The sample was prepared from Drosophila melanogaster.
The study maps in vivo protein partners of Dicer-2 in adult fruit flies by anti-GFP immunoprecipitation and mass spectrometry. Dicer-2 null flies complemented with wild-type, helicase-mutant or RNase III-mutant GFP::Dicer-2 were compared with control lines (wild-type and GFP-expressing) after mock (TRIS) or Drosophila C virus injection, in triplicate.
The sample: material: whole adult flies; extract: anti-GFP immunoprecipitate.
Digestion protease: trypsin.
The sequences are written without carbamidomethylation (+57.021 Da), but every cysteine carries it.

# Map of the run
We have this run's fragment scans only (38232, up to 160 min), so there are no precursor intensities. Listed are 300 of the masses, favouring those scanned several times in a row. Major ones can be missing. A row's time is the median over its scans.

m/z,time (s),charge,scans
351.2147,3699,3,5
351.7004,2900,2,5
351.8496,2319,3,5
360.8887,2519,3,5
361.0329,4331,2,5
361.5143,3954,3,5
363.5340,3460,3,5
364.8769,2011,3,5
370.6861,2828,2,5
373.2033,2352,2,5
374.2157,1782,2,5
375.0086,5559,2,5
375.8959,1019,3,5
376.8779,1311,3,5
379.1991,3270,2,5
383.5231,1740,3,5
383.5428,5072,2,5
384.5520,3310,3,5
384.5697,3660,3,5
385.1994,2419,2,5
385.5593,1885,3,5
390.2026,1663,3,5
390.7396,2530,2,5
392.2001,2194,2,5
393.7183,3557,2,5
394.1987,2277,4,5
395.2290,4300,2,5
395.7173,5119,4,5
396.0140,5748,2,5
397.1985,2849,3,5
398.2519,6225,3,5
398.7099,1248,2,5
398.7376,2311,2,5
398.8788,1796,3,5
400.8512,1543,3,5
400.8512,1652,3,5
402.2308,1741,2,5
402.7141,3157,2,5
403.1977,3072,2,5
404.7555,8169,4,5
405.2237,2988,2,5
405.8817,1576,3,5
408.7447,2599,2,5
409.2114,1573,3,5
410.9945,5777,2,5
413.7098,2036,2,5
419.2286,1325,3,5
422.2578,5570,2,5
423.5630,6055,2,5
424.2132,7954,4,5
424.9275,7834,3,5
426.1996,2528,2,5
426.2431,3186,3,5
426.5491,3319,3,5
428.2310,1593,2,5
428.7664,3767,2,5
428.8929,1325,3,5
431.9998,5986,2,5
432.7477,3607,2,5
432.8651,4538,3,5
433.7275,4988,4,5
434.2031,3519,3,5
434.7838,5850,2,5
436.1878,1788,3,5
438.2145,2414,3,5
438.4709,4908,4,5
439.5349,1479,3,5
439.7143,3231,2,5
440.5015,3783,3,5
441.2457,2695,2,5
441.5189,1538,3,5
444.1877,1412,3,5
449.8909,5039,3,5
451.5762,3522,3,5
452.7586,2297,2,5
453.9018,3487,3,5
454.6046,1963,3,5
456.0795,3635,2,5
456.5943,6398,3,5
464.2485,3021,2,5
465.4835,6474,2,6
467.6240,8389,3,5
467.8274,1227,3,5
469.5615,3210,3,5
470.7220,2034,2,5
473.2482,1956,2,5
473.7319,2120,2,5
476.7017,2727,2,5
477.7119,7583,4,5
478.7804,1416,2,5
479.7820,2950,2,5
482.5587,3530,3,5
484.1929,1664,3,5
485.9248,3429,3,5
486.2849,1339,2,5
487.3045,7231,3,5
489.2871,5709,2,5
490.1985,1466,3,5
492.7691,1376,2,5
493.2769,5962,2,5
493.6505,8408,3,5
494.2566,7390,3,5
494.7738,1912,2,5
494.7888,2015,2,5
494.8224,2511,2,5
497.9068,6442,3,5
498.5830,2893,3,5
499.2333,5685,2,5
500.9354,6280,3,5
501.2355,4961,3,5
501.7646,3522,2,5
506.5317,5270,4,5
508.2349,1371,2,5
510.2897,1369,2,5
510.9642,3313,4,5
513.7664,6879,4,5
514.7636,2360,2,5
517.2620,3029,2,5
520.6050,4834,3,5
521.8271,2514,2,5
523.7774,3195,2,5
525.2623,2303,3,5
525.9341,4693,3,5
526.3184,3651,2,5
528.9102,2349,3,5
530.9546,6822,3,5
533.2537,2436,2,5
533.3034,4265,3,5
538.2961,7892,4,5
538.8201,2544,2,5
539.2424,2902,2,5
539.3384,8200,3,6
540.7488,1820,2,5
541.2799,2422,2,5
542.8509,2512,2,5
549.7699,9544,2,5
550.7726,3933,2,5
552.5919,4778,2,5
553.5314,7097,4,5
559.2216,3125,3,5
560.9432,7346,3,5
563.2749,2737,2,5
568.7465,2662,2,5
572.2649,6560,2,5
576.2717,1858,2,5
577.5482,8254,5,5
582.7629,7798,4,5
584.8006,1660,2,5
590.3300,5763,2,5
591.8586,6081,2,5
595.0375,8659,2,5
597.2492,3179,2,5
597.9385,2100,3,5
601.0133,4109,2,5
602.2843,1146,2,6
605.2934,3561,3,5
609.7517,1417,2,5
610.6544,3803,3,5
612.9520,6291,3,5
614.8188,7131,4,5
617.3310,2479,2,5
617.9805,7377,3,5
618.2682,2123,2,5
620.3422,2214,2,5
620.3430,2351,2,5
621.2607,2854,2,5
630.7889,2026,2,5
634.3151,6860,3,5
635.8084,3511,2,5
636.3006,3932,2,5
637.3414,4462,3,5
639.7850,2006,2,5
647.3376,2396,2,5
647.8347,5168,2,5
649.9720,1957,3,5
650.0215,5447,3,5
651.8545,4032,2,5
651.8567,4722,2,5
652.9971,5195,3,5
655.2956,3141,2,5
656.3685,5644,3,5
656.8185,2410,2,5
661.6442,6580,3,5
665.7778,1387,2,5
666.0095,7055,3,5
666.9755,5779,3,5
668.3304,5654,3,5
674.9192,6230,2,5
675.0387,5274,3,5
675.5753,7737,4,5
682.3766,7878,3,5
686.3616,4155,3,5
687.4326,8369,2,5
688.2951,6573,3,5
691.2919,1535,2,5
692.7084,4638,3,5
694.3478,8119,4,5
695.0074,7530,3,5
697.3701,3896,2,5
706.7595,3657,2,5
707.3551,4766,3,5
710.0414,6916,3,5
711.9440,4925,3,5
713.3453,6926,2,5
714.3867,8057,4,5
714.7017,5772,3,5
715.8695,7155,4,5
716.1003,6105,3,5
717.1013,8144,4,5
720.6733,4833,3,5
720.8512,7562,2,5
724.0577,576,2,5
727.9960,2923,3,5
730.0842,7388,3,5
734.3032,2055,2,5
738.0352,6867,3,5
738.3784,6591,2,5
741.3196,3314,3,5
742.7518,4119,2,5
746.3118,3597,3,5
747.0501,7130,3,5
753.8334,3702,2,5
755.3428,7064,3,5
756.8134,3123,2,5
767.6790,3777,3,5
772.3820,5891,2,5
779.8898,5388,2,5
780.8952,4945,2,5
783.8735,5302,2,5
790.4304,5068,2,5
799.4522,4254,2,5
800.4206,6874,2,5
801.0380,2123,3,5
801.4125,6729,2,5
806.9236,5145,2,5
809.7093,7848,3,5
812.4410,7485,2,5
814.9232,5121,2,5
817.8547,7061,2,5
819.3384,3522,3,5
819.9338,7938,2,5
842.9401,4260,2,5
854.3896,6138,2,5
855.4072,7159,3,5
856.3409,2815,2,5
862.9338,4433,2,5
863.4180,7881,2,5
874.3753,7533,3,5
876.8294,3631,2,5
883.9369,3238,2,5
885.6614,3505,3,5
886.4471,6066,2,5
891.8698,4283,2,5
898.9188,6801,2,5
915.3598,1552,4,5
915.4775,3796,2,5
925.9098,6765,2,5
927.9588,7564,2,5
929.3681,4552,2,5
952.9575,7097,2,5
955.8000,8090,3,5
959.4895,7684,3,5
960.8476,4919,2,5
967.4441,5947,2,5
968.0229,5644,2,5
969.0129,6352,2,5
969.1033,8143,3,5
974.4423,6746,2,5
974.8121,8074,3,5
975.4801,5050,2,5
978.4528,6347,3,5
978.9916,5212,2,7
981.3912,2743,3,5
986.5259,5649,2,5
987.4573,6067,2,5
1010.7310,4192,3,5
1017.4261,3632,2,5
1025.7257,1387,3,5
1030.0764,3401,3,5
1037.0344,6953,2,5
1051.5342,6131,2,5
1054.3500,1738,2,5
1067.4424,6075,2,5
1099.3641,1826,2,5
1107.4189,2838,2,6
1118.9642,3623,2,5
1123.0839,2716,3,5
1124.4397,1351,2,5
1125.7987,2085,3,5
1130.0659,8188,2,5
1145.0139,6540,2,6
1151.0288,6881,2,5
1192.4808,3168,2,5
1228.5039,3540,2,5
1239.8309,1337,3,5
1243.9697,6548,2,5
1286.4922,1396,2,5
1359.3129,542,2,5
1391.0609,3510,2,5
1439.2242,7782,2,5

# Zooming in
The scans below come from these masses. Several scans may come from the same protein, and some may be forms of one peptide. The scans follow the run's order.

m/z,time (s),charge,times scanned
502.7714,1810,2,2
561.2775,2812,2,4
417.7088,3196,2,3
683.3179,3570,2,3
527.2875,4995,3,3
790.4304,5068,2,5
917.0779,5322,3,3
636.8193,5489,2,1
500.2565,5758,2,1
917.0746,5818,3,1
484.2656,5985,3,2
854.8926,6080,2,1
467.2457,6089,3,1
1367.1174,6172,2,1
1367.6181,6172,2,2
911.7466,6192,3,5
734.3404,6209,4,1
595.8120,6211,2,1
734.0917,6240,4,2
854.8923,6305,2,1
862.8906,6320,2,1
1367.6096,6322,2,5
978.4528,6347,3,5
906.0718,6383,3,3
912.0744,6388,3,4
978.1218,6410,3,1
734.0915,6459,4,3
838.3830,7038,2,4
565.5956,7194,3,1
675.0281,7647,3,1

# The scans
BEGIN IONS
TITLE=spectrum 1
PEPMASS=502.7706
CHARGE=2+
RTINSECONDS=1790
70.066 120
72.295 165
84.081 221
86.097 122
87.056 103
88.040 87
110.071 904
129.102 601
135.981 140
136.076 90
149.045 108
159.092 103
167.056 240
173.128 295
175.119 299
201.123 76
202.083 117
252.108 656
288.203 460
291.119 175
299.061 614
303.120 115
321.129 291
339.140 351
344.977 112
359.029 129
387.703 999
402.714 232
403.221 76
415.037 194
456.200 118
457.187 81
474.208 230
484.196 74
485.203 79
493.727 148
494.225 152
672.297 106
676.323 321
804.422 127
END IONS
Match: SLKGSEDIR
ID confidence: 95%
Peak labels: immonium K-17 at 84.081, immonium L/I at 86.097, immonium D at 88.040, a(2) at 173.128, y(1) at 175.119, b(2) at 201.123, y(2) at 288.203, y(7)^2 at 402.714, y(6) at 676.323, y(7) at 804.422

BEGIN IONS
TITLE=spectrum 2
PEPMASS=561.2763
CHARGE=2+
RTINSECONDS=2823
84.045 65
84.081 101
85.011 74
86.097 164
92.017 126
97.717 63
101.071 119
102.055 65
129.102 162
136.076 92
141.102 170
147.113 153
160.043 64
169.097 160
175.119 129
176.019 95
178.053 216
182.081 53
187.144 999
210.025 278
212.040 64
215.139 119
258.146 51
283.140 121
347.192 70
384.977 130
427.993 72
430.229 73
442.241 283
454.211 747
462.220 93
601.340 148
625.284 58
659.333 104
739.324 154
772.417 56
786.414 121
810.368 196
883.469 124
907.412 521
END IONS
Match: TIPANYDAEK
ID confidence: 99%
Peak labels: immonium E-18 at 84.045, immonium K-17 at 84.081, immonium L/I at 86.097, immonium E at 102.055, y(1)-18 at 129.102, immonium Y at 136.076, int(PA-28) at 141.102, y(1) at 147.113, int(PA) at 169.097, a(2) at 187.144, b(2) at 215.139, y(2)-18 at 258.146, int(PAN) at 283.140, y(3) at 347.192, y(8)^2 at 454.211, y(4) at 462.220, y(5) at 625.284, y(6) at 739.324, y(7) at 810.368, y(8) at 907.412

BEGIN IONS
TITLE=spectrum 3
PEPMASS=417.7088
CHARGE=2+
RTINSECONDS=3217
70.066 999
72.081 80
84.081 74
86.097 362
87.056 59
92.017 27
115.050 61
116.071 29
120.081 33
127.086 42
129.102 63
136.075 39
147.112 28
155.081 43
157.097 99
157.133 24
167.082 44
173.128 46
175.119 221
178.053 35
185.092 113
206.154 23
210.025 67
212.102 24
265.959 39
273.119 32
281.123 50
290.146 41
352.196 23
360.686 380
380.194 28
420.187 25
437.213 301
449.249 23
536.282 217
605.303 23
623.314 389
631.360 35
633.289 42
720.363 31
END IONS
Match: GGPSVFDR
ID confidence: 99%
Peak labels: immonium P at 70.066, immonium V at 72.081, a(2) at 87.056, b(2) at 115.050, immonium F at 120.081, int(GP-28) at 127.086, int(GP) at 155.081, int(PS-28) at 157.097, int(PS-18) at 167.082, y(1) at 175.119, int(PS) at 185.092, b(3) at 212.102, y(2)-17 at 273.119, b(4)-18 at 281.123, y(2) at 290.146, y(6)^2 at 360.686, b(5)-18 at 380.194, y(3)-17 at 420.187, y(3) at 437.213, y(4) at 536.282, y(5)-18 at 605.303, y(5) at 623.314, y(6) at 720.363

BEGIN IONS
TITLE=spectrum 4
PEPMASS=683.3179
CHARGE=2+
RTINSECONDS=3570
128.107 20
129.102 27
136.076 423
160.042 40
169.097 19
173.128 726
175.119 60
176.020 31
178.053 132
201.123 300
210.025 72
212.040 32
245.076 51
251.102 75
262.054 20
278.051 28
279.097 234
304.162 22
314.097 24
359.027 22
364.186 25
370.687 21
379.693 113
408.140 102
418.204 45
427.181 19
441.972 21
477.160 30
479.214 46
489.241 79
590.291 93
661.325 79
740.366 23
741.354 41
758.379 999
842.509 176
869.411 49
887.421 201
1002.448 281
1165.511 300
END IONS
Match: SIYDEPATANER
ID confidence: 99%
Peak labels: immonium Y at 136.076, int(PA) at 169.097, a(2) at 173.128, y(1) at 175.119, b(2) at 201.123, int(DE) at 245.076, int(YD-28) at 251.102, int(YD) at 279.097, y(2) at 304.162, b(3) at 364.186, y(7)-18^2 at 370.687, y(7)^2 at 379.693, int(YDE) at 408.140, y(3) at 418.204, b(4) at 479.214, y(4) at 489.241, y(5) at 590.291, y(6) at 661.325, y(7)-18 at 740.366, y(7)-17 at 741.354, y(7) at 758.379, y(8)-18 at 869.411, y(8) at 887.421, y(9) at 1002.448, y(10) at 1165.511

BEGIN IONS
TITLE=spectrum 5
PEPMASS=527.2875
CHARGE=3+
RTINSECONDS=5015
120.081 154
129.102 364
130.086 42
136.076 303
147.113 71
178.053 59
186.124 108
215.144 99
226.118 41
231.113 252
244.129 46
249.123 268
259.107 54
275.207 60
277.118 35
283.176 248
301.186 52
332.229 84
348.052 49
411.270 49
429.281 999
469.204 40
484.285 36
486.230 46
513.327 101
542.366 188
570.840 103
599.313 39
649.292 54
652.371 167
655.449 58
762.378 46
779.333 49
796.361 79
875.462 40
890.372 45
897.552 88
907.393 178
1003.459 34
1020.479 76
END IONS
Match: EFYDKGGQILPGKK
ID confidence: 99%
Peak labels: immonium F at 120.081, y(1)-18 at 129.102, y(1)-17 at 130.086, immonium Y at 136.076, y(1) at 147.113, int(KG) at 186.124, y(4)^2 at 215.144, int(DK) at 244.129, a(2) at 249.123, b(2)-18 at 259.107, y(2) at 275.207, b(2) at 277.118, int(PGK) at 283.176, y(3) at 332.229, y(4)-18 at 411.270, y(4) at 429.281, y(10)^2 at 513.327, y(5) at 542.366, y(11)^2 at 570.840, y(12)^2 at 652.371, y(6) at 655.449, b(7)-18 at 779.333, y(9) at 897.552, b(8)-18 at 907.393, b(9)-18 at 1020.479

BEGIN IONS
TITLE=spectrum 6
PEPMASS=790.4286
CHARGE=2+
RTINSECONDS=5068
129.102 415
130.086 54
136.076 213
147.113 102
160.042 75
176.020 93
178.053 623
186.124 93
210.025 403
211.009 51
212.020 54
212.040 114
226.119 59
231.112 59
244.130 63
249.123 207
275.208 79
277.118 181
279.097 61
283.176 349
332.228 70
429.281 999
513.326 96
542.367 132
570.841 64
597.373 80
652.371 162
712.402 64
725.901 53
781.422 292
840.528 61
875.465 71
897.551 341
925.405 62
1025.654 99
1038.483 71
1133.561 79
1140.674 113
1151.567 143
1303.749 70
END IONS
Same neutral mass as scan 5, at another charge. The peaks in common include that scan's y(2), y(3), y(4), y(5), y(9), y(10)^2, y(11)^2 and y(12)^2.
Match: EFYDKGGQILPGKK
ID confidence: 99%
Peak labels: y(1)-18 at 129.102, y(1)-17 at 130.086, immonium Y at 136.076, y(1) at 147.113, int(KG) at 186.124, int(DK) at 244.130, a(2) at 249.123, y(2) at 275.208, b(2) at 277.118, int(YD) at 279.097, int(PGK) at 283.176, y(3) at 332.228, y(4) at 429.281, y(10)^2 at 513.326, y(5) at 542.367, y(11)^2 at 570.841, y(12)^2 at 652.371, y(13)^2 at 725.901, precursor-18^2 at 781.422, y(8) at 840.528, y(9) at 897.551, b(8) at 925.405, y(10) at 1025.654, b(9) at 1038.483, b(10)-18 at 1133.561, y(11) at 1140.674, b(10) at 1151.567, y(12) at 1303.749

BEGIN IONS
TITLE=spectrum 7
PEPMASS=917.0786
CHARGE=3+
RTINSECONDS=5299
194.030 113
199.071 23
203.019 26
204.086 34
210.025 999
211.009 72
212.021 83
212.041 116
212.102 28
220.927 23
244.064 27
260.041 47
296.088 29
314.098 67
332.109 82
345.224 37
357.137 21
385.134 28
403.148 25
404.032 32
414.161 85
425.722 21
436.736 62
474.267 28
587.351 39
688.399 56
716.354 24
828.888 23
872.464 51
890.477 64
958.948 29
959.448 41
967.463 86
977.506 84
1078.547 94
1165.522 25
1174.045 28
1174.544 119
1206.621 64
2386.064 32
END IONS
Match: ESDAPNSDPKDSGENGATSW(ox)TLEGLR
ID confidence: 40%
Peak labels: b(2)-18 at 199.071, b(3)-18 at 314.098, b(3) at 332.109, y(3) at 345.224, b(4)-18 at 385.134, b(4) at 403.148, int(PNSD) at 414.161, y(7)-18^2 at 436.736, y(4) at 474.267, y(5) at 587.351, y(6) at 688.399, y(13)-18^2 at 716.354, y(7)-18 at 872.464, y(7) at 890.477, y(18)-17^2 at 958.948, y(18)-17^2 iso1 at 959.448, y(18)^2 at 967.463, y(8) at 977.506, y(9) at 1078.547, y(22)-17^2 at 1165.522, y(22)^2 at 1174.045, y(11) at 1206.621

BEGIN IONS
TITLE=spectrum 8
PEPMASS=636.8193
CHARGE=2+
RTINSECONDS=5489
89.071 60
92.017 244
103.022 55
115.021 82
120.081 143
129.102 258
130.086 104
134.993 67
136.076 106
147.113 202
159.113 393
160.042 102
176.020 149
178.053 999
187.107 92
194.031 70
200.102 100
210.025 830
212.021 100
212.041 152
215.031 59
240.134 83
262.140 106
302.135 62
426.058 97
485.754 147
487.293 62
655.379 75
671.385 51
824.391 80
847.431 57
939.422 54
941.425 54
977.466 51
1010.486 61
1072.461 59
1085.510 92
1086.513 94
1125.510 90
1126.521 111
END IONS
Match: SVDIREFYDK selected as M+1
ID confidence: 99%
Peak labels: immonium F at 120.081, y(1)-18 at 129.102, y(1)-17 at 130.086, immonium Y at 136.076, y(1) at 147.113, a(2) at 159.113, b(2) at 187.107, y(2) at 262.140, b(3) at 302.135, y(7)^2 at 485.754, b(7) at 847.431, b(8) at 1010.486, b(9) at 1125.510, b(9) iso1 at 1126.521

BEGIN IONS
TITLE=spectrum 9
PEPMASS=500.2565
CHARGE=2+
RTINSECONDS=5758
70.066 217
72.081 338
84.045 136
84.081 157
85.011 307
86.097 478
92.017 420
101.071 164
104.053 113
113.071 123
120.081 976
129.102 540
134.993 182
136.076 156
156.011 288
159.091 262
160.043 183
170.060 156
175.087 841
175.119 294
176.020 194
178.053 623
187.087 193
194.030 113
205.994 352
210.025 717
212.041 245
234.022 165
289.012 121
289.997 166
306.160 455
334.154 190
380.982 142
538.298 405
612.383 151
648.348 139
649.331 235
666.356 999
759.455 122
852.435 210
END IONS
Match: FWQSYIR
ID confidence: 99%
Peak labels: immonium Q-17 at 84.045, immonium L/I at 86.097, immonium Q at 101.071, immonium F at 120.081, immonium Y at 136.076, immonium W at 159.091, y(1) at 175.119, a(2) at 306.160, b(2) at 334.154, y(4) at 538.298, y(5)-18 at 648.348, y(5)-17 at 649.331, y(5) at 666.356, y(6) at 852.435

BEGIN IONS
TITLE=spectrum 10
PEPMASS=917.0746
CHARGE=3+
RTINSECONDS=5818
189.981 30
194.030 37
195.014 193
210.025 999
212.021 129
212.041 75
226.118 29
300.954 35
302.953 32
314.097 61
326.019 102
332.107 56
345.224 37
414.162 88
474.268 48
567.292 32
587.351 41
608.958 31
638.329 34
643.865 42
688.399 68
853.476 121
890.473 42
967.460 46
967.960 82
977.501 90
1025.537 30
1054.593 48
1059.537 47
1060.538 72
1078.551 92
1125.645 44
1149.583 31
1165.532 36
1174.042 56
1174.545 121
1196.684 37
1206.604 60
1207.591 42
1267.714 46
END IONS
Match: ESDAPNSDPKDSGENGATSW(ox)TLEGLR
ID confidence: 40%
Peak labels: b(3)-18 at 314.097, b(3) at 332.107, y(3) at 345.224, int(PNSD) at 414.162, y(4) at 474.268, y(5) at 587.351, y(6) at 688.399, y(7) at 890.473, y(18)^2 at 967.460, y(18)^2 iso1 at 967.960, y(8) at 977.501, y(9)-18 at 1060.538, y(9) at 1078.551, y(10) at 1149.583, y(22)-17^2 at 1165.532, y(22)^2 at 1174.042, y(22)^2 iso1 at 1174.545, y(11) at 1206.604

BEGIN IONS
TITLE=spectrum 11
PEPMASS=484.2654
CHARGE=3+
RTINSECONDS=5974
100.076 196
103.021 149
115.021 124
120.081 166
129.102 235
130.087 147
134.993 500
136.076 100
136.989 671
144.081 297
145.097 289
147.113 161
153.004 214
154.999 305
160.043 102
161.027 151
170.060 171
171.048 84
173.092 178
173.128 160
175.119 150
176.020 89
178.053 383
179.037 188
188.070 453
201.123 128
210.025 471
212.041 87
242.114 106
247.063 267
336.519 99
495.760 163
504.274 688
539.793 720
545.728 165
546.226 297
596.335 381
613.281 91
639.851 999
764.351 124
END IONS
Match: ATSLAPFTRPSFR
ID confidence: 90%
Peak labels: immonium F at 120.081, a(2) at 145.097, b(2) at 173.092, y(1) at 175.119, b(3)-18 at 242.114, y(8)-17^2 at 495.760, y(8)^2 at 504.274, y(9)^2 at 539.793, y(10)^2 at 596.335, y(11)^2 at 639.851

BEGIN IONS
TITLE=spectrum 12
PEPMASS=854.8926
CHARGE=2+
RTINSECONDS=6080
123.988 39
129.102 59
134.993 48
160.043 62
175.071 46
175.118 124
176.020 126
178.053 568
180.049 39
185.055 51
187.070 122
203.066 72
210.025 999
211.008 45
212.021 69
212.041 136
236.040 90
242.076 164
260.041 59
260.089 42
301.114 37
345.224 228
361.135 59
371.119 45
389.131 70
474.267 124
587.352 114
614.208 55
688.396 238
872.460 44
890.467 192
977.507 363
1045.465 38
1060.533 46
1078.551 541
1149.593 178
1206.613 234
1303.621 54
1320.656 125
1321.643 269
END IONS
Match: DSGENGATSW(ox)TLEGLR
ID confidence: 90%
Peak labels: a(2) at 175.071, y(1) at 175.118, b(2)-18 at 185.055, int(GE) at 187.070, b(2) at 203.066, b(3)-18 at 242.076, b(3) at 260.089, int(GEN) at 301.114, y(3) at 345.224, a(4) at 361.135, b(4)-18 at 371.119, b(4) at 389.131, y(4) at 474.267, y(5) at 587.352, b(7)-17 at 614.208, y(6) at 688.396, y(7)-18 at 872.460, y(7) at 890.467, y(8) at 977.507, y(9)-18 at 1060.533, y(9) at 1078.551, y(10) at 1149.593, y(11) at 1206.613, y(12)-17 at 1303.621, y(12) at 1320.656

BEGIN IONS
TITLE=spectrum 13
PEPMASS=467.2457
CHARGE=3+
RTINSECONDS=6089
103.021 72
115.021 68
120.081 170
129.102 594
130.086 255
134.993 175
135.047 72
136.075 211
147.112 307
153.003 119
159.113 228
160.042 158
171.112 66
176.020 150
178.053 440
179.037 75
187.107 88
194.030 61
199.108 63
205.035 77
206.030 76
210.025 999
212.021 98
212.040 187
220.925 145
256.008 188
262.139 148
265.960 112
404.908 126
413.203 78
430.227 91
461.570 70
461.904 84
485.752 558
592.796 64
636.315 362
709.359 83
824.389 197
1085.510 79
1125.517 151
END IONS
Match: KSVDIREFYDK
ID confidence: 99%
Peak labels: immonium F at 120.081, y(1)-18 at 129.102, y(1)-17 at 130.086, immonium Y at 136.075, y(1) at 147.112, b(2)-17 at 199.108, y(2) at 262.139, b(4)-17 at 413.203, b(4) at 430.227, precursor-17^3 at 461.570, precursor-17^3 iso1 at 461.904, y(7)^2 at 485.752, y(9)^2 at 592.796, y(10)^2 at 636.315

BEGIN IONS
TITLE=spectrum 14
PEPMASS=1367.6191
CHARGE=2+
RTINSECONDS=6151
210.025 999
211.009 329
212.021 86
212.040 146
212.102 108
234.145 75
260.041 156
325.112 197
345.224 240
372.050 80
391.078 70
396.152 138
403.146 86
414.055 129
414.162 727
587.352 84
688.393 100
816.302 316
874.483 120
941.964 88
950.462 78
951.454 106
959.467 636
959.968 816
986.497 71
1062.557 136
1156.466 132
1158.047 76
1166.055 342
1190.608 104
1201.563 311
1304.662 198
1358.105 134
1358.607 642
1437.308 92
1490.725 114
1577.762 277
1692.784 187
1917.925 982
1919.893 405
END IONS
Match: ESDAPNSDPKDSGENGATSWTLEGLR selected as M+1
ID confidence: 99%
Peak labels: int(PN) at 212.102, y(3) at 345.224, b(4) at 403.146, int(PNSD) at 414.162, y(5) at 587.352, y(6) at 688.393, b(8) at 816.302, y(7) at 874.483, y(18)-18^2 at 950.462, y(18)^2 at 959.467, y(18)^2 iso1 at 959.968, y(9) at 1062.557, b(11) at 1156.466, y(22)^2 at 1166.055, y(11) at 1190.608, y(23)^2 at 1201.563, y(12) at 1304.662, precursor-18^2 at 1358.105, precursor-17^2 at 1358.607, y(14) at 1490.725, y(15) at 1577.762, y(16) at 1692.784, y(18) at 1917.925

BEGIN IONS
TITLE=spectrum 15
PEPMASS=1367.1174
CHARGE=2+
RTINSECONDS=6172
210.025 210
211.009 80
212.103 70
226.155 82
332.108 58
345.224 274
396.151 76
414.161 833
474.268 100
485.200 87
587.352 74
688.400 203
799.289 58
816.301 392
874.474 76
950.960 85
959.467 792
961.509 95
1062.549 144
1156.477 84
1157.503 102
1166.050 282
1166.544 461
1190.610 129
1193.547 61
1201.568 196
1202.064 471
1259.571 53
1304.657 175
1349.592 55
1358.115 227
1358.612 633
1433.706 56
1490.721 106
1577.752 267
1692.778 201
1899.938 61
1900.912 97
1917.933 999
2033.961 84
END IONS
Against scan 12, this peptide measures about 1024.45 Da heavier. Recurring here: scan 12's y(3), y(4), y(5) and y(6).
Match: ESDAPNSDPKDSGENGATSWTLEGLR
ID confidence: 99%
Peak labels: int(PN) at 212.103, int(PK) at 226.155, b(3) at 332.108, y(3) at 345.224, int(PNSD) at 414.161, y(4) at 474.268, y(5) at 587.352, y(6) at 688.400, b(8) at 816.301, y(7) at 874.474, y(18)-17^2 at 950.960, y(18)^2 at 959.467, y(8) at 961.509, y(9) at 1062.549, b(11) at 1156.477, y(22)^2 at 1166.050, y(22)^2 iso1 at 1166.544, y(11) at 1190.610, y(23)^2 at 1201.568, y(23)^2 iso1 at 1202.064, y(12) at 1304.657, precursor-18^2 at 1358.115, precursor-17^2 at 1358.612, y(13) at 1433.706, y(14) at 1490.721, y(15) at 1577.752, y(16) at 1692.778, y(18)-18 at 1899.938, y(18)-17 at 1900.912, y(18) at 1917.933

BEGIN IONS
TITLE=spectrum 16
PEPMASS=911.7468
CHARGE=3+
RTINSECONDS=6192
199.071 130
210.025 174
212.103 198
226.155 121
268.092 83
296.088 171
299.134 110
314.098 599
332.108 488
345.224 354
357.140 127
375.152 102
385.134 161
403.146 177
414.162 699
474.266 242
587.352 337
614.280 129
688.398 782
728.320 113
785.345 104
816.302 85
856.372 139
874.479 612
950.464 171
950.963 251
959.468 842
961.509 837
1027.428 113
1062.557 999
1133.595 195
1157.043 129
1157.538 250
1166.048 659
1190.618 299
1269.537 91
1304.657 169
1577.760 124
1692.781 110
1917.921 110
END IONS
The same neutral mass as scan 15, at another charge and at about the same time. Shared peaks include that scan's y(9), y(11), y(12), y(15), y(16), y(18), y(18)^2 and y(22)^2.
Match: ESDAPNSDPKDSGENGATSWTLEGLR
ID confidence: 99%
Peak labels: b(2)-18 at 199.071, int(PN) at 212.103, int(PK) at 226.155, int(PNS) at 299.134, b(3)-18 at 314.098, b(3) at 332.108, y(3) at 345.224, a(4) at 375.152, b(4)-18 at 385.134, b(4) at 403.146, int(PNSD) at 414.162, y(4) at 474.266, y(5) at 587.352, int(PKDSGE) at 614.280, y(6) at 688.398, b(8) at 816.302, y(7) at 874.479, y(18)-18^2 at 950.464, y(18)-17^2 at 950.963, y(18)^2 at 959.468, y(8) at 961.509, y(9) at 1062.557, y(10) at 1133.595, y(22)-18^2 at 1157.043, y(22)-17^2 at 1157.538, y(22)^2 at 1166.048, y(11) at 1190.618, y(12) at 1304.657, y(15) at 1577.760, y(16) at 1692.781, y(18) at 1917.921

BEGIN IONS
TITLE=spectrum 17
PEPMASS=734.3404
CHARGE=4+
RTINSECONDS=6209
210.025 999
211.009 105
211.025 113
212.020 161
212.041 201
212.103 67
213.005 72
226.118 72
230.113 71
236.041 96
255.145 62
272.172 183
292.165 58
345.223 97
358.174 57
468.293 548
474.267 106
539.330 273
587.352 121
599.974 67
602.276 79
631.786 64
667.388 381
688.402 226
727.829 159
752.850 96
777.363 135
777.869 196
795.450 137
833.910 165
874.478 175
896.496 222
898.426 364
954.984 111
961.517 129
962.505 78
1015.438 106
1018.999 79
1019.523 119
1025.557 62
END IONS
Match: AKESDAPNSDPKDSGEN(deam)GATSWTLEGLR selected as M+1
ID confidence: 85%
Peak labels: y(3) at 345.223, y(4) at 474.267, y(5) at 587.352, b(6) at 602.276, y(6) at 688.402, y(7) at 874.478, y(8) at 961.517, b(10) at 1015.438

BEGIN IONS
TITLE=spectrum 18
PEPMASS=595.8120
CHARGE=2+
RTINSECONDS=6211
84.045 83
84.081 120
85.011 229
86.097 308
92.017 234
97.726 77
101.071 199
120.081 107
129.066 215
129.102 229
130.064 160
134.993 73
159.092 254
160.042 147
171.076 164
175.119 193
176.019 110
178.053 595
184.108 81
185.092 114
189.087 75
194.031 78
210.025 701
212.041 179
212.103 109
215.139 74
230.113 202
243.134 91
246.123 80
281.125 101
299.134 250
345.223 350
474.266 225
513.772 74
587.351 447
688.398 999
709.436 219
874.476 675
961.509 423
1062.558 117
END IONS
Against scan 16, the neutral mass is about 1542.61 Da lighter. The peaks in common include scan 16's y(3), y(4), y(5), y(6), y(7), y(8) and y(9).
Match: GATSWTLEGLR
ID confidence: 99%
Peak labels: immonium E-18 at 84.045, immonium L/I at 86.097, a(2) at 101.071, b(2) at 129.066, immonium W at 159.092, int(TS-18) at 171.076, y(1) at 175.119, int(TS) at 189.087, b(3)-18 at 212.103, int(TL) at 215.139, b(3) at 230.113, int(LE) at 243.134, b(4)-18 at 299.134, y(3) at 345.223, y(4) at 474.266, y(5) at 587.351, y(6) at 688.398, y(7) at 874.476, y(8) at 961.509, y(9) at 1062.558

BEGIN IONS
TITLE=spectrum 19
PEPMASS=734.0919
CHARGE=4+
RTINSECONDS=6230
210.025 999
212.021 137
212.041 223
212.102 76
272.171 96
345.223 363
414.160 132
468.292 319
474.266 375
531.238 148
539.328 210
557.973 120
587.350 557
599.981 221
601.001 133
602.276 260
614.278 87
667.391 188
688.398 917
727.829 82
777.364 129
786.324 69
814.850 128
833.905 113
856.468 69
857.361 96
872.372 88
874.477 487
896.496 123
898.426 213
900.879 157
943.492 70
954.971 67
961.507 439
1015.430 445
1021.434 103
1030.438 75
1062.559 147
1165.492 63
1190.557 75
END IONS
Compared with scan 15, the neutral mass is about 200.12 Da heavier. Shared peaks include scan 15's y(3), y(4), y(5), y(6), y(7), y(8) and y(9).
Match: AKESDAPNSDPKDSGEN(deam)GATSWTLEGLR
ID confidence: 85%
Peak labels: int(PN) at 212.102, y(3) at 345.223, int(PNSD) at 414.160, y(4) at 474.266, b(5) at 531.238, y(5) at 587.350, b(6) at 602.276, int(PKDSGE) at 614.278, y(6) at 688.398, b(16)^2 at 814.850, y(7)-18 at 856.468, b(17)^2 at 872.372, y(7) at 874.477, b(18)^2 at 900.879, y(8)-18 at 943.492, y(8) at 961.507, b(10) at 1015.430, b(21)-18^2 at 1021.434, b(21)^2 at 1030.438, y(9) at 1062.559, b(23)-17^2 at 1165.492

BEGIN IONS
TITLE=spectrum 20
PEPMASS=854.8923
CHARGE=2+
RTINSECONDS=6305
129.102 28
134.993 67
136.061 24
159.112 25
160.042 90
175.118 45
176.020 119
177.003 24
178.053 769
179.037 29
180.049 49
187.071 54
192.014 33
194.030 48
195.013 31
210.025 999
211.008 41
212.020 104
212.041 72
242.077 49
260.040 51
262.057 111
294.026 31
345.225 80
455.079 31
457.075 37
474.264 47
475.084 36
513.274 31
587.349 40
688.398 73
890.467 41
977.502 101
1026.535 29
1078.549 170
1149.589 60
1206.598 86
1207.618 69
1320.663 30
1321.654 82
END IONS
The same precursor as scan 12, but 4 min later. The peaks in common include that scan's y(5), y(6), y(7), y(8), y(9), y(10), y(11) and y(12).
Match: DSGENGATSW(ox)TLEGLR
ID confidence: 90%
Peak labels: y(1) at 175.118, b(3)-18 at 242.077, y(3) at 345.225, y(4) at 474.264, y(5) at 587.349, y(6) at 688.398, y(7) at 890.467, y(8) at 977.502, y(9) at 1078.549, y(10) at 1149.589, y(11) at 1206.598, y(12) at 1320.663

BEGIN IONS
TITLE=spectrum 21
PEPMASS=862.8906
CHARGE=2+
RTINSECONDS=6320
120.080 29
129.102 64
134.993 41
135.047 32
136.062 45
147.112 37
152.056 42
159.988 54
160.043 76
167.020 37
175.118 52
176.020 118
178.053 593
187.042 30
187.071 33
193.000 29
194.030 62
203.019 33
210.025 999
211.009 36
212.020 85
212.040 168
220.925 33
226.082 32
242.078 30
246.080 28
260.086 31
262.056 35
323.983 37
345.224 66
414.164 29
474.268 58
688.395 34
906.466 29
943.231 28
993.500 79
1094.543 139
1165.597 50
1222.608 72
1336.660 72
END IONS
Against scan 12, this peptide measures about 16.00 Da heavier. Shared peaks include scan 12's b(3), y(1), y(3), y(4) and y(6). Moved by the same mass: scan 12's y(7) to 906.466, y(8) to 993.500, y(9) to 1094.543, y(10) to 1165.597, y(11) to 1222.608.
Match: DSGENGATSW(diox)TLEGLR
ID confidence: 90%
Peak labels: y(1) at 175.118, b(3)-18 at 242.078, b(3) at 260.086, y(3) at 345.224, y(4) at 474.268, y(6) at 688.395, y(7) at 906.466, y(8) at 993.500, y(9) at 1094.543, y(10) at 1165.597, y(11) at 1222.608, y(12) at 1336.660

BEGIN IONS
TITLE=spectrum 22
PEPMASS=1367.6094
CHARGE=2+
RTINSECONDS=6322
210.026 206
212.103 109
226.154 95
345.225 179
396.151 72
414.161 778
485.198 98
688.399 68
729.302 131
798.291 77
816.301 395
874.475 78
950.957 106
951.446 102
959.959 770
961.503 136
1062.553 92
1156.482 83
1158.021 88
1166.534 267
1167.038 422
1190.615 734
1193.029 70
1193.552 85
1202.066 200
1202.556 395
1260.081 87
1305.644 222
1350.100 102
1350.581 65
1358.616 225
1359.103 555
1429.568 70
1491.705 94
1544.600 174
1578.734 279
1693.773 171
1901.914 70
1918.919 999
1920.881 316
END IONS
Compared with scan 15, this peptide measures about 0.98 Da heavier. The peaks in common include scan 15's b(8), b(11), y(3), y(6), y(7), y(8), y(9) and y(11). Shifted by that mass: scan 15's y(12) to 1305.644, y(14) to 1491.705, y(15) to 1578.734, y(16) to 1693.773, y(18) to 1918.919.
Match: ESDAPNSDPKDSGEN(deam)GATSWTLEGLR
ID confidence: 99%
Peak labels: int(PN) at 212.103, int(PK) at 226.154, y(3) at 345.225, int(PNSD) at 414.161, y(6) at 688.399, b(8)-18 at 798.291, b(8) at 816.301, y(7) at 874.475, y(18)-18^2 at 950.957, y(18)-17^2 at 951.446, y(18)^2 at 959.959, y(8) at 961.503, y(9) at 1062.553, b(11) at 1156.482, y(22)-17^2 at 1158.021, y(22)^2 at 1166.534, y(22)^2 iso1 at 1167.038, y(11) at 1190.615, y(23)-17^2 at 1193.552, y(23)^2 at 1202.066, y(12) at 1305.644, precursor-18^2 at 1358.616, precursor-17^2 at 1359.103, b(14) at 1429.568, y(14) at 1491.705, b(15) at 1544.600, y(15) at 1578.734, y(16) at 1693.773, y(18)-17 at 1901.914, y(18) at 1918.919

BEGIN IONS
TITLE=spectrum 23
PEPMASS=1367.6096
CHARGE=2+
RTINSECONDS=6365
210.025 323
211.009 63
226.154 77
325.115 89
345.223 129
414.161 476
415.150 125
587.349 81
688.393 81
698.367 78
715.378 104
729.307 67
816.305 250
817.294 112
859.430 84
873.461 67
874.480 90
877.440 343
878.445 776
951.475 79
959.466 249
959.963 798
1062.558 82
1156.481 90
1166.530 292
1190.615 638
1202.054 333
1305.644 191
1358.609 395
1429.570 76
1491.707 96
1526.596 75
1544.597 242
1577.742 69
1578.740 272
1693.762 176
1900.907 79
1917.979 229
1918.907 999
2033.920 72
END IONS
The same precursor as scan 22. Recurring here: that scan's y(12), y(14), y(15), y(16), y(18), y(18)^2, y(22)^2 and y(23)^2.
Match: ESDAPNSDPKDSGEN(deam)GATSWTLEGLR
ID confidence: 99%
Peak labels: int(PK) at 226.154, y(3) at 345.223, int(PNSD) at 414.161, y(5) at 587.349, y(6) at 688.393, b(8) at 816.305, y(7) at 874.480, y(18)^2 at 959.963, y(9) at 1062.558, b(11) at 1156.481, y(22)^2 at 1166.530, y(11) at 1190.615, y(23)^2 at 1202.054, y(12) at 1305.644, precursor-18^2 at 1358.609, b(14) at 1429.570, y(14) at 1491.707, b(15)-18 at 1526.596, b(15) at 1544.597, y(15) at 1578.740, y(16) at 1693.762, y(18)-18 at 1900.907, y(18) at 1918.907, y(19) at 2033.920

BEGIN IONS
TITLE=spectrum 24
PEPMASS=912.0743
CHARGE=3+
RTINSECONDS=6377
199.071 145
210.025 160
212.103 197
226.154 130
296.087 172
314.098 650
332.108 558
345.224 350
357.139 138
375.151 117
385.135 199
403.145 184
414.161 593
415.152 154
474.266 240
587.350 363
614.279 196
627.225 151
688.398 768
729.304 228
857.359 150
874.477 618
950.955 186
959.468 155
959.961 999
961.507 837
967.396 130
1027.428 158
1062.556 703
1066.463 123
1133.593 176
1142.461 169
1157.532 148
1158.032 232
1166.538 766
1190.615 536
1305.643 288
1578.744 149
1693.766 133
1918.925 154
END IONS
Same neutral mass as scan 22, at another charge. The peaks in common include that scan's y(9), y(11), y(12), y(15), y(16), y(18), y(18)^2 and y(22)^2.
Match: ESDAPNSDPKDSGEN(deam)GATSWTLEGLR
ID confidence: 98%
Peak labels: b(2)-18 at 199.071, int(PN) at 212.103, int(PK) at 226.154, b(3)-18 at 314.098, b(3) at 332.108, y(3) at 345.224, a(4) at 375.151, b(4)-18 at 385.135, b(4) at 403.145, int(PNSD) at 414.161, y(4) at 474.266, y(5) at 587.350, int(PKDSGE) at 614.279, y(6) at 688.398, y(7) at 874.477, y(18)-18^2 at 950.955, y(18)^2 at 959.961, y(8) at 961.507, y(9) at 1062.556, y(10) at 1133.593, y(22)-18^2 at 1157.532, y(22)-17^2 at 1158.032, y(22)^2 at 1166.538, y(11) at 1190.615, y(12) at 1305.643, y(15) at 1578.744, y(16) at 1693.766, y(18) at 1918.925

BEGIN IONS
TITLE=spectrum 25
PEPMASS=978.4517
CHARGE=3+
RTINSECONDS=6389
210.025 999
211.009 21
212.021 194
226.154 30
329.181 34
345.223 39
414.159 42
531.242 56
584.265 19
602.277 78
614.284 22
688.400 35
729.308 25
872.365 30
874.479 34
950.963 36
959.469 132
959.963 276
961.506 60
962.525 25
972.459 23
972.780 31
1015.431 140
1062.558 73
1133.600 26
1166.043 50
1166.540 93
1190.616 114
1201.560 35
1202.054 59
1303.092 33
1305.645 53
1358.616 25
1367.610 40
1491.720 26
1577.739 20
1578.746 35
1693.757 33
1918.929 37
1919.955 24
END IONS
Same neutral mass as scan 19, in a different charge state, but 3 min later. Shared peaks include scan 19's b(6), b(10), b(17)^2, y(3), y(6), y(7), y(8) and y(9).
Match: AKESDAPNSDPKDSGEN(deam)GATSWTLEGLR
ID confidence: 99%
Peak labels: int(PK) at 226.154, b(3) at 329.181, y(3) at 345.223, int(PNSD) at 414.159, b(5) at 531.242, b(6)-18 at 584.265, b(6) at 602.277, y(6) at 688.400, b(17)^2 at 872.365, y(7) at 874.479, y(18)-18^2 at 950.963, y(18)^2 at 959.963, y(8) at 961.506, precursor-18^3 at 972.459, precursor-17^3 at 972.780, b(10) at 1015.431, y(9) at 1062.558, y(10) at 1133.600, y(22)^2 at 1166.540, y(11) at 1190.616, y(23)^2 at 1202.054, y(25)^2 at 1303.092, y(12) at 1305.645, y(26)-18^2 at 1358.616, y(26)^2 at 1367.610, y(14) at 1491.720, y(15) at 1578.746, y(16) at 1693.757, y(18) at 1918.929

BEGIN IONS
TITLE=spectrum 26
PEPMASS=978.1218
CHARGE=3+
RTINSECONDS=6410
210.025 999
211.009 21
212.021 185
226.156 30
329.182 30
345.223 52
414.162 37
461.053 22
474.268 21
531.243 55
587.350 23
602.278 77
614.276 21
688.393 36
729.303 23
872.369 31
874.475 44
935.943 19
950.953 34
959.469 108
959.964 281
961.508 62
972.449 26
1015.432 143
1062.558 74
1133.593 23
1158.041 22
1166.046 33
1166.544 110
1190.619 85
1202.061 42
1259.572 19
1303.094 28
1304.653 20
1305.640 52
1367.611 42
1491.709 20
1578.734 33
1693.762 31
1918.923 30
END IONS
Relative to scan 25, this peptide measures about 0.99 Da lighter. Shared peaks include scan 25's b(10), y(3), y(6), y(7), y(8), y(9), y(10) and y(11). Shifted by that mass, divided by the ion's charge: that scan's y(12) to 1304.653, y(18)^2 to 959.469, y(22)^2 to 1166.046.
Match: AKESDAPNSDPKDSGENGATSWTLEGLR
ID confidence: 99%
Peak labels: b(3) at 329.182, y(3) at 345.223, int(PNSD) at 414.162, y(4) at 474.268, b(5) at 531.243, y(5) at 587.350, b(6) at 602.278, int(PKDSGE) at 614.276, y(6) at 688.393, y(7) at 874.475, y(18)-17^2 at 950.953, y(18)^2 at 959.469, y(8) at 961.508, precursor-17^3 at 972.449, b(10) at 1015.432, y(9) at 1062.558, y(10) at 1133.593, y(22)^2 at 1166.046, y(11) at 1190.619, y(12) at 1304.653

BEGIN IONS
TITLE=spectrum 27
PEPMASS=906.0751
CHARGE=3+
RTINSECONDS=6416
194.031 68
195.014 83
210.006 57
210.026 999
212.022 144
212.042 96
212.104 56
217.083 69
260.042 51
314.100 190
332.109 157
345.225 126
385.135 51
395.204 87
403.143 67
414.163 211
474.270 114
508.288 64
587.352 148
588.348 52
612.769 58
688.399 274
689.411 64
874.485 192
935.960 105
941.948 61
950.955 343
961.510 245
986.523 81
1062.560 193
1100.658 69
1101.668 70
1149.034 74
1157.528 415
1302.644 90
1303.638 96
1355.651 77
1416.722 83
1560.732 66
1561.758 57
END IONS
Match: ESDAPNSDPKDSGEN(-nh3)GATSWTLEGLR
ID confidence: 35%
Peak labels: int(PN) at 212.104, b(2) at 217.083, b(3)-18 at 314.100, b(3) at 332.109, y(3) at 345.225, b(4)-18 at 385.135, b(4) at 403.143, int(PNSD) at 414.163, y(4) at 474.270, y(5) at 587.352, y(6) at 688.399, y(7) at 874.485, y(18)-18^2 at 941.948, y(18)^2 at 950.955, y(8) at 961.510, y(9) at 1062.560, y(22)^2 at 1157.528, y(15) at 1560.732

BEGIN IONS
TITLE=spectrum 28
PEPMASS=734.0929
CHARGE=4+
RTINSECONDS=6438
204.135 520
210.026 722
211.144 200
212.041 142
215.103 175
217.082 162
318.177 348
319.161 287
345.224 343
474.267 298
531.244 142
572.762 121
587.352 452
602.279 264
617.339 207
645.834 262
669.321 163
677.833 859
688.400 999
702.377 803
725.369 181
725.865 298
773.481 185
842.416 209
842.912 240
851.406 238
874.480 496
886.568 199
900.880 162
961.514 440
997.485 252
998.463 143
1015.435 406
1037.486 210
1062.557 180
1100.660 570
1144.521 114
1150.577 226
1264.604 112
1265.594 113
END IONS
Same precursor as scan 19, but 3 min later. The peaks in common include scan 19's b(18)^2, y(3), y(4), y(5), y(6), y(7), y(8) and y(9).
Match: AKESDAPNSDPKDSGEN(deam)GATSWTLEGLR
ID confidence: 75%
Peak labels: y(3) at 345.224, y(4) at 474.267, b(5) at 531.244, y(5) at 587.352, b(6) at 602.279, y(6) at 688.400, y(7) at 874.480, b(18)^2 at 900.880, y(8) at 961.514, b(10) at 1015.435, y(9) at 1062.557

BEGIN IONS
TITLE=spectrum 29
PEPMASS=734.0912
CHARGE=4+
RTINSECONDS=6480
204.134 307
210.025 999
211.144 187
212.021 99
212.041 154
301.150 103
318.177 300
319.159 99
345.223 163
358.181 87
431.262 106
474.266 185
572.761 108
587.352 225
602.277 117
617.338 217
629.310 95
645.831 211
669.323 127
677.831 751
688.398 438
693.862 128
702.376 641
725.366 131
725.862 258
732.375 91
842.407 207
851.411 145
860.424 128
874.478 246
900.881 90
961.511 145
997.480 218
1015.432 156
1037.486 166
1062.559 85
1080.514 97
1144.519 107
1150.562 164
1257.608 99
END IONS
Same neutral mass as scan 25, in a different charge state, but 2 min later. The peaks in common include that scan's b(6), b(10), y(3), y(6), y(7), y(8) and y(9).
Match: AKESDAPNSDPKDSGEN(deam)GATSWTLEGLR
ID confidence: 90%
Peak labels: y(3) at 345.223, y(4) at 474.266, y(5) at 587.352, b(6) at 602.277, y(6) at 688.398, y(7) at 874.478, b(18)^2 at 900.881, y(8) at 961.511, b(10) at 1015.432, y(9) at 1062.559

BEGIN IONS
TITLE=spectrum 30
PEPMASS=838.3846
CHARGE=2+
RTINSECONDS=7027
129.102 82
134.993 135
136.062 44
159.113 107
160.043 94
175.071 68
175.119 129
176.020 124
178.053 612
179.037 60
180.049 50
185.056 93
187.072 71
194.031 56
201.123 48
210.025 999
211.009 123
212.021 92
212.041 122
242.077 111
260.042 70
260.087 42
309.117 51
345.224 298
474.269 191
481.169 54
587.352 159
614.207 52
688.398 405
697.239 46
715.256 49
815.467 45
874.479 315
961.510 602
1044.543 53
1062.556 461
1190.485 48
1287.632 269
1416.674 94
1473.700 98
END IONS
Compared with scan 20, the neutral mass is about 33.02 Da lighter. Recurring here: scan 20's y(1), y(3), y(4), y(5) and y(6). Shifted by that mass: scan 20's y(12) to 1287.632.
Match: DSGEN(-nh3)GATSWTLEGLR
ID confidence: 70%
Peak labels: a(2) at 175.071, y(1) at 175.119, b(2)-18 at 185.056, int(GE) at 187.072, b(3)-18 at 242.077, b(3) at 260.087, y(3) at 345.224, y(4) at 474.269, y(5) at 587.352, b(7) at 614.207, y(6) at 688.398, b(8)-18 at 697.239, b(8) at 715.256, y(7) at 874.479, y(8) at 961.510, y(9)-18 at 1044.543, y(9) at 1062.556, y(12) at 1287.632, y(13) at 1416.674, y(14) at 1473.700

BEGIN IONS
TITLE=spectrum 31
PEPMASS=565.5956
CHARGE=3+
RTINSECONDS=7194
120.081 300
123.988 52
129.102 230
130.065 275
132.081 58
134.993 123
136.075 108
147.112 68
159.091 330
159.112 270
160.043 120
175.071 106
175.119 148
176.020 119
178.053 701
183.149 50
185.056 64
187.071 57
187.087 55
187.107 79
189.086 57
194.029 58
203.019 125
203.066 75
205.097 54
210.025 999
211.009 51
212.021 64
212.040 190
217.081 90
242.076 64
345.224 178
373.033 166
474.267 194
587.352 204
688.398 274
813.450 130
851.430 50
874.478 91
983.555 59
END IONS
Match: DSGEN(deam)GATSWTLEGLR selected as M+1
ID confidence: 90%
Peak labels: immonium W at 159.091, a(2) at 175.071, y(1) at 175.119, b(2)-18 at 185.056, b(2) at 203.066, b(3)-18 at 242.076, y(3) at 345.224, y(4) at 474.267, y(5) at 587.352, y(6) at 688.398, y(7) at 874.478

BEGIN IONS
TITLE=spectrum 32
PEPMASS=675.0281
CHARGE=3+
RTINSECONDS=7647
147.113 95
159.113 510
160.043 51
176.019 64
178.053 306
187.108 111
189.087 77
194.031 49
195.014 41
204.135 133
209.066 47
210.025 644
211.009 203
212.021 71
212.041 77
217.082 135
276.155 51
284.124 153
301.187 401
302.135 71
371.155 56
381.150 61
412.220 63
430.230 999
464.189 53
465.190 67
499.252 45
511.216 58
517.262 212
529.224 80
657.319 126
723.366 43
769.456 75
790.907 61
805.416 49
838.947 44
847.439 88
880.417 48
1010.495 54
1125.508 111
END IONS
Match: SVDIREFYDKGGQILPGK selected as M+1
ID confidence: 99%
Peak labels: y(1) at 147.113, a(2) at 159.113, b(2) at 187.108, y(2) at 204.135, b(3)-18 at 284.124, y(3) at 301.187, b(3) at 302.135, y(8) at 769.456, b(7) at 847.439, b(8) at 1010.495, b(9) at 1125.508

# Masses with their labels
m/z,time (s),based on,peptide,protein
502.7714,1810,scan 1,SLKGSEDIR,Mf5 protein (Q9VFC7)
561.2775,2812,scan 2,TIPANYDAEK,Mf5 protein (Q9VFC7)
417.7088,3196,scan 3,GGPSVFDR,Mf5 protein (Q9VFC7)
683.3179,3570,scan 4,SIYDEPATANER,Mf5 protein (Q9VFC7)
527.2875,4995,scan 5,EFYDKGGQILPGKK,Ssb-c31a
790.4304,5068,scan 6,EFYDKGGQILPGKK,Ssb-c31a
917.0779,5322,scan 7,ESDAPNSDPKDSGENGATSW(ox)TLEGLR (only a guess),"Ssb-c31a, if the peptide is right"
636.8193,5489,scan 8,SVDIREFYDK selected as M+1,Ssb-c31a
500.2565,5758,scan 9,FWQSYIR,Mf5 protein (Q9VFC7)
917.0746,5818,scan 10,ESDAPNSDPKDSGENGATSW(ox)TLEGLR (only a guess),"Ssb-c31a, if the peptide is right"
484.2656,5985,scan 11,ATSLAPFTRPSFR,Mf5 protein (Q9VFC7)
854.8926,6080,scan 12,DSGENGATSW(ox)TLEGLR,Ssb-c31a
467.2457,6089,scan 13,KSVDIREFYDK,Ssb-c31a
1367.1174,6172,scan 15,ESDAPNSDPKDSGENGATSWTLEGLR,Ssb-c31a
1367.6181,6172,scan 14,ESDAPNSDPKDSGENGATSWTLEGLR selected as M+1,Ssb-c31a
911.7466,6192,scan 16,ESDAPNSDPKDSGENGATSWTLEGLR,Ssb-c31a
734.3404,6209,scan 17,AKESDAPNSDPKDSGEN(deam)GATSWTLEGLR selected as M+1,Ssb-c31a
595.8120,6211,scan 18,GATSWTLEGLR,Ssb-c31a
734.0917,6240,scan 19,AKESDAPNSDPKDSGEN(deam)GATSWTLEGLR,Ssb-c31a
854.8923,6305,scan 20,DSGENGATSW(ox)TLEGLR,Ssb-c31a
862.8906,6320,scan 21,DSGENGATSW(diox)TLEGLR,Ssb-c31a
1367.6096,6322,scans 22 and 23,ESDAPNSDPKDSGEN(deam)GATSWTLEGLR,Ssb-c31a
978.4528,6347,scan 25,AKESDAPNSDPKDSGEN(deam)GATSWTLEGLR,Ssb-c31a
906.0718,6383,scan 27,ESDAPNSDPKDSGEN(-nh3)GATSWTLEGLR (only a guess),"Ssb-c31a, if the peptide is right"
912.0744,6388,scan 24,ESDAPNSDPKDSGEN(deam)GATSWTLEGLR,Ssb-c31a
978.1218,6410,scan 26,AKESDAPNSDPKDSGENGATSWTLEGLR,Ssb-c31a
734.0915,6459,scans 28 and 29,AKESDAPNSDPKDSGEN(deam)GATSWTLEGLR,Ssb-c31a
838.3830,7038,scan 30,DSGEN(-nh3)GATSWTLEGLR (uncertain),"Ssb-c31a, if the peptide is right"
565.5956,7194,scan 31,DSGEN(deam)GATSWTLEGLR selected as M+1,Ssb-c31a
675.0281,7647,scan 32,SVDIREFYDKGGQILPGK selected as M+1,Ssb-c31a

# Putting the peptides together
- Scans 1, 2, 3, 4, 9 and 11: 6 peptides of Mf5 protein (Mf, Q9VFC7). These scans cover residues 21-36, 58-69, 100-109 and 197-217 of its 365 residues.
- Scans 5, 6, 8, 12, 13, 14, 15, 16, 17, 18, 19, 20, 21, 22, 23, 24, 25, 26, 29, 31 and 32: 8 peptides of RNA polymerase II transcriptional coactivator (Ssb-c31a, Q9VLR5). These scans cover residues 28-55 and 66-85 of its 110 residues. Scans 7, 10, 27, 28 and 30 may belong here too.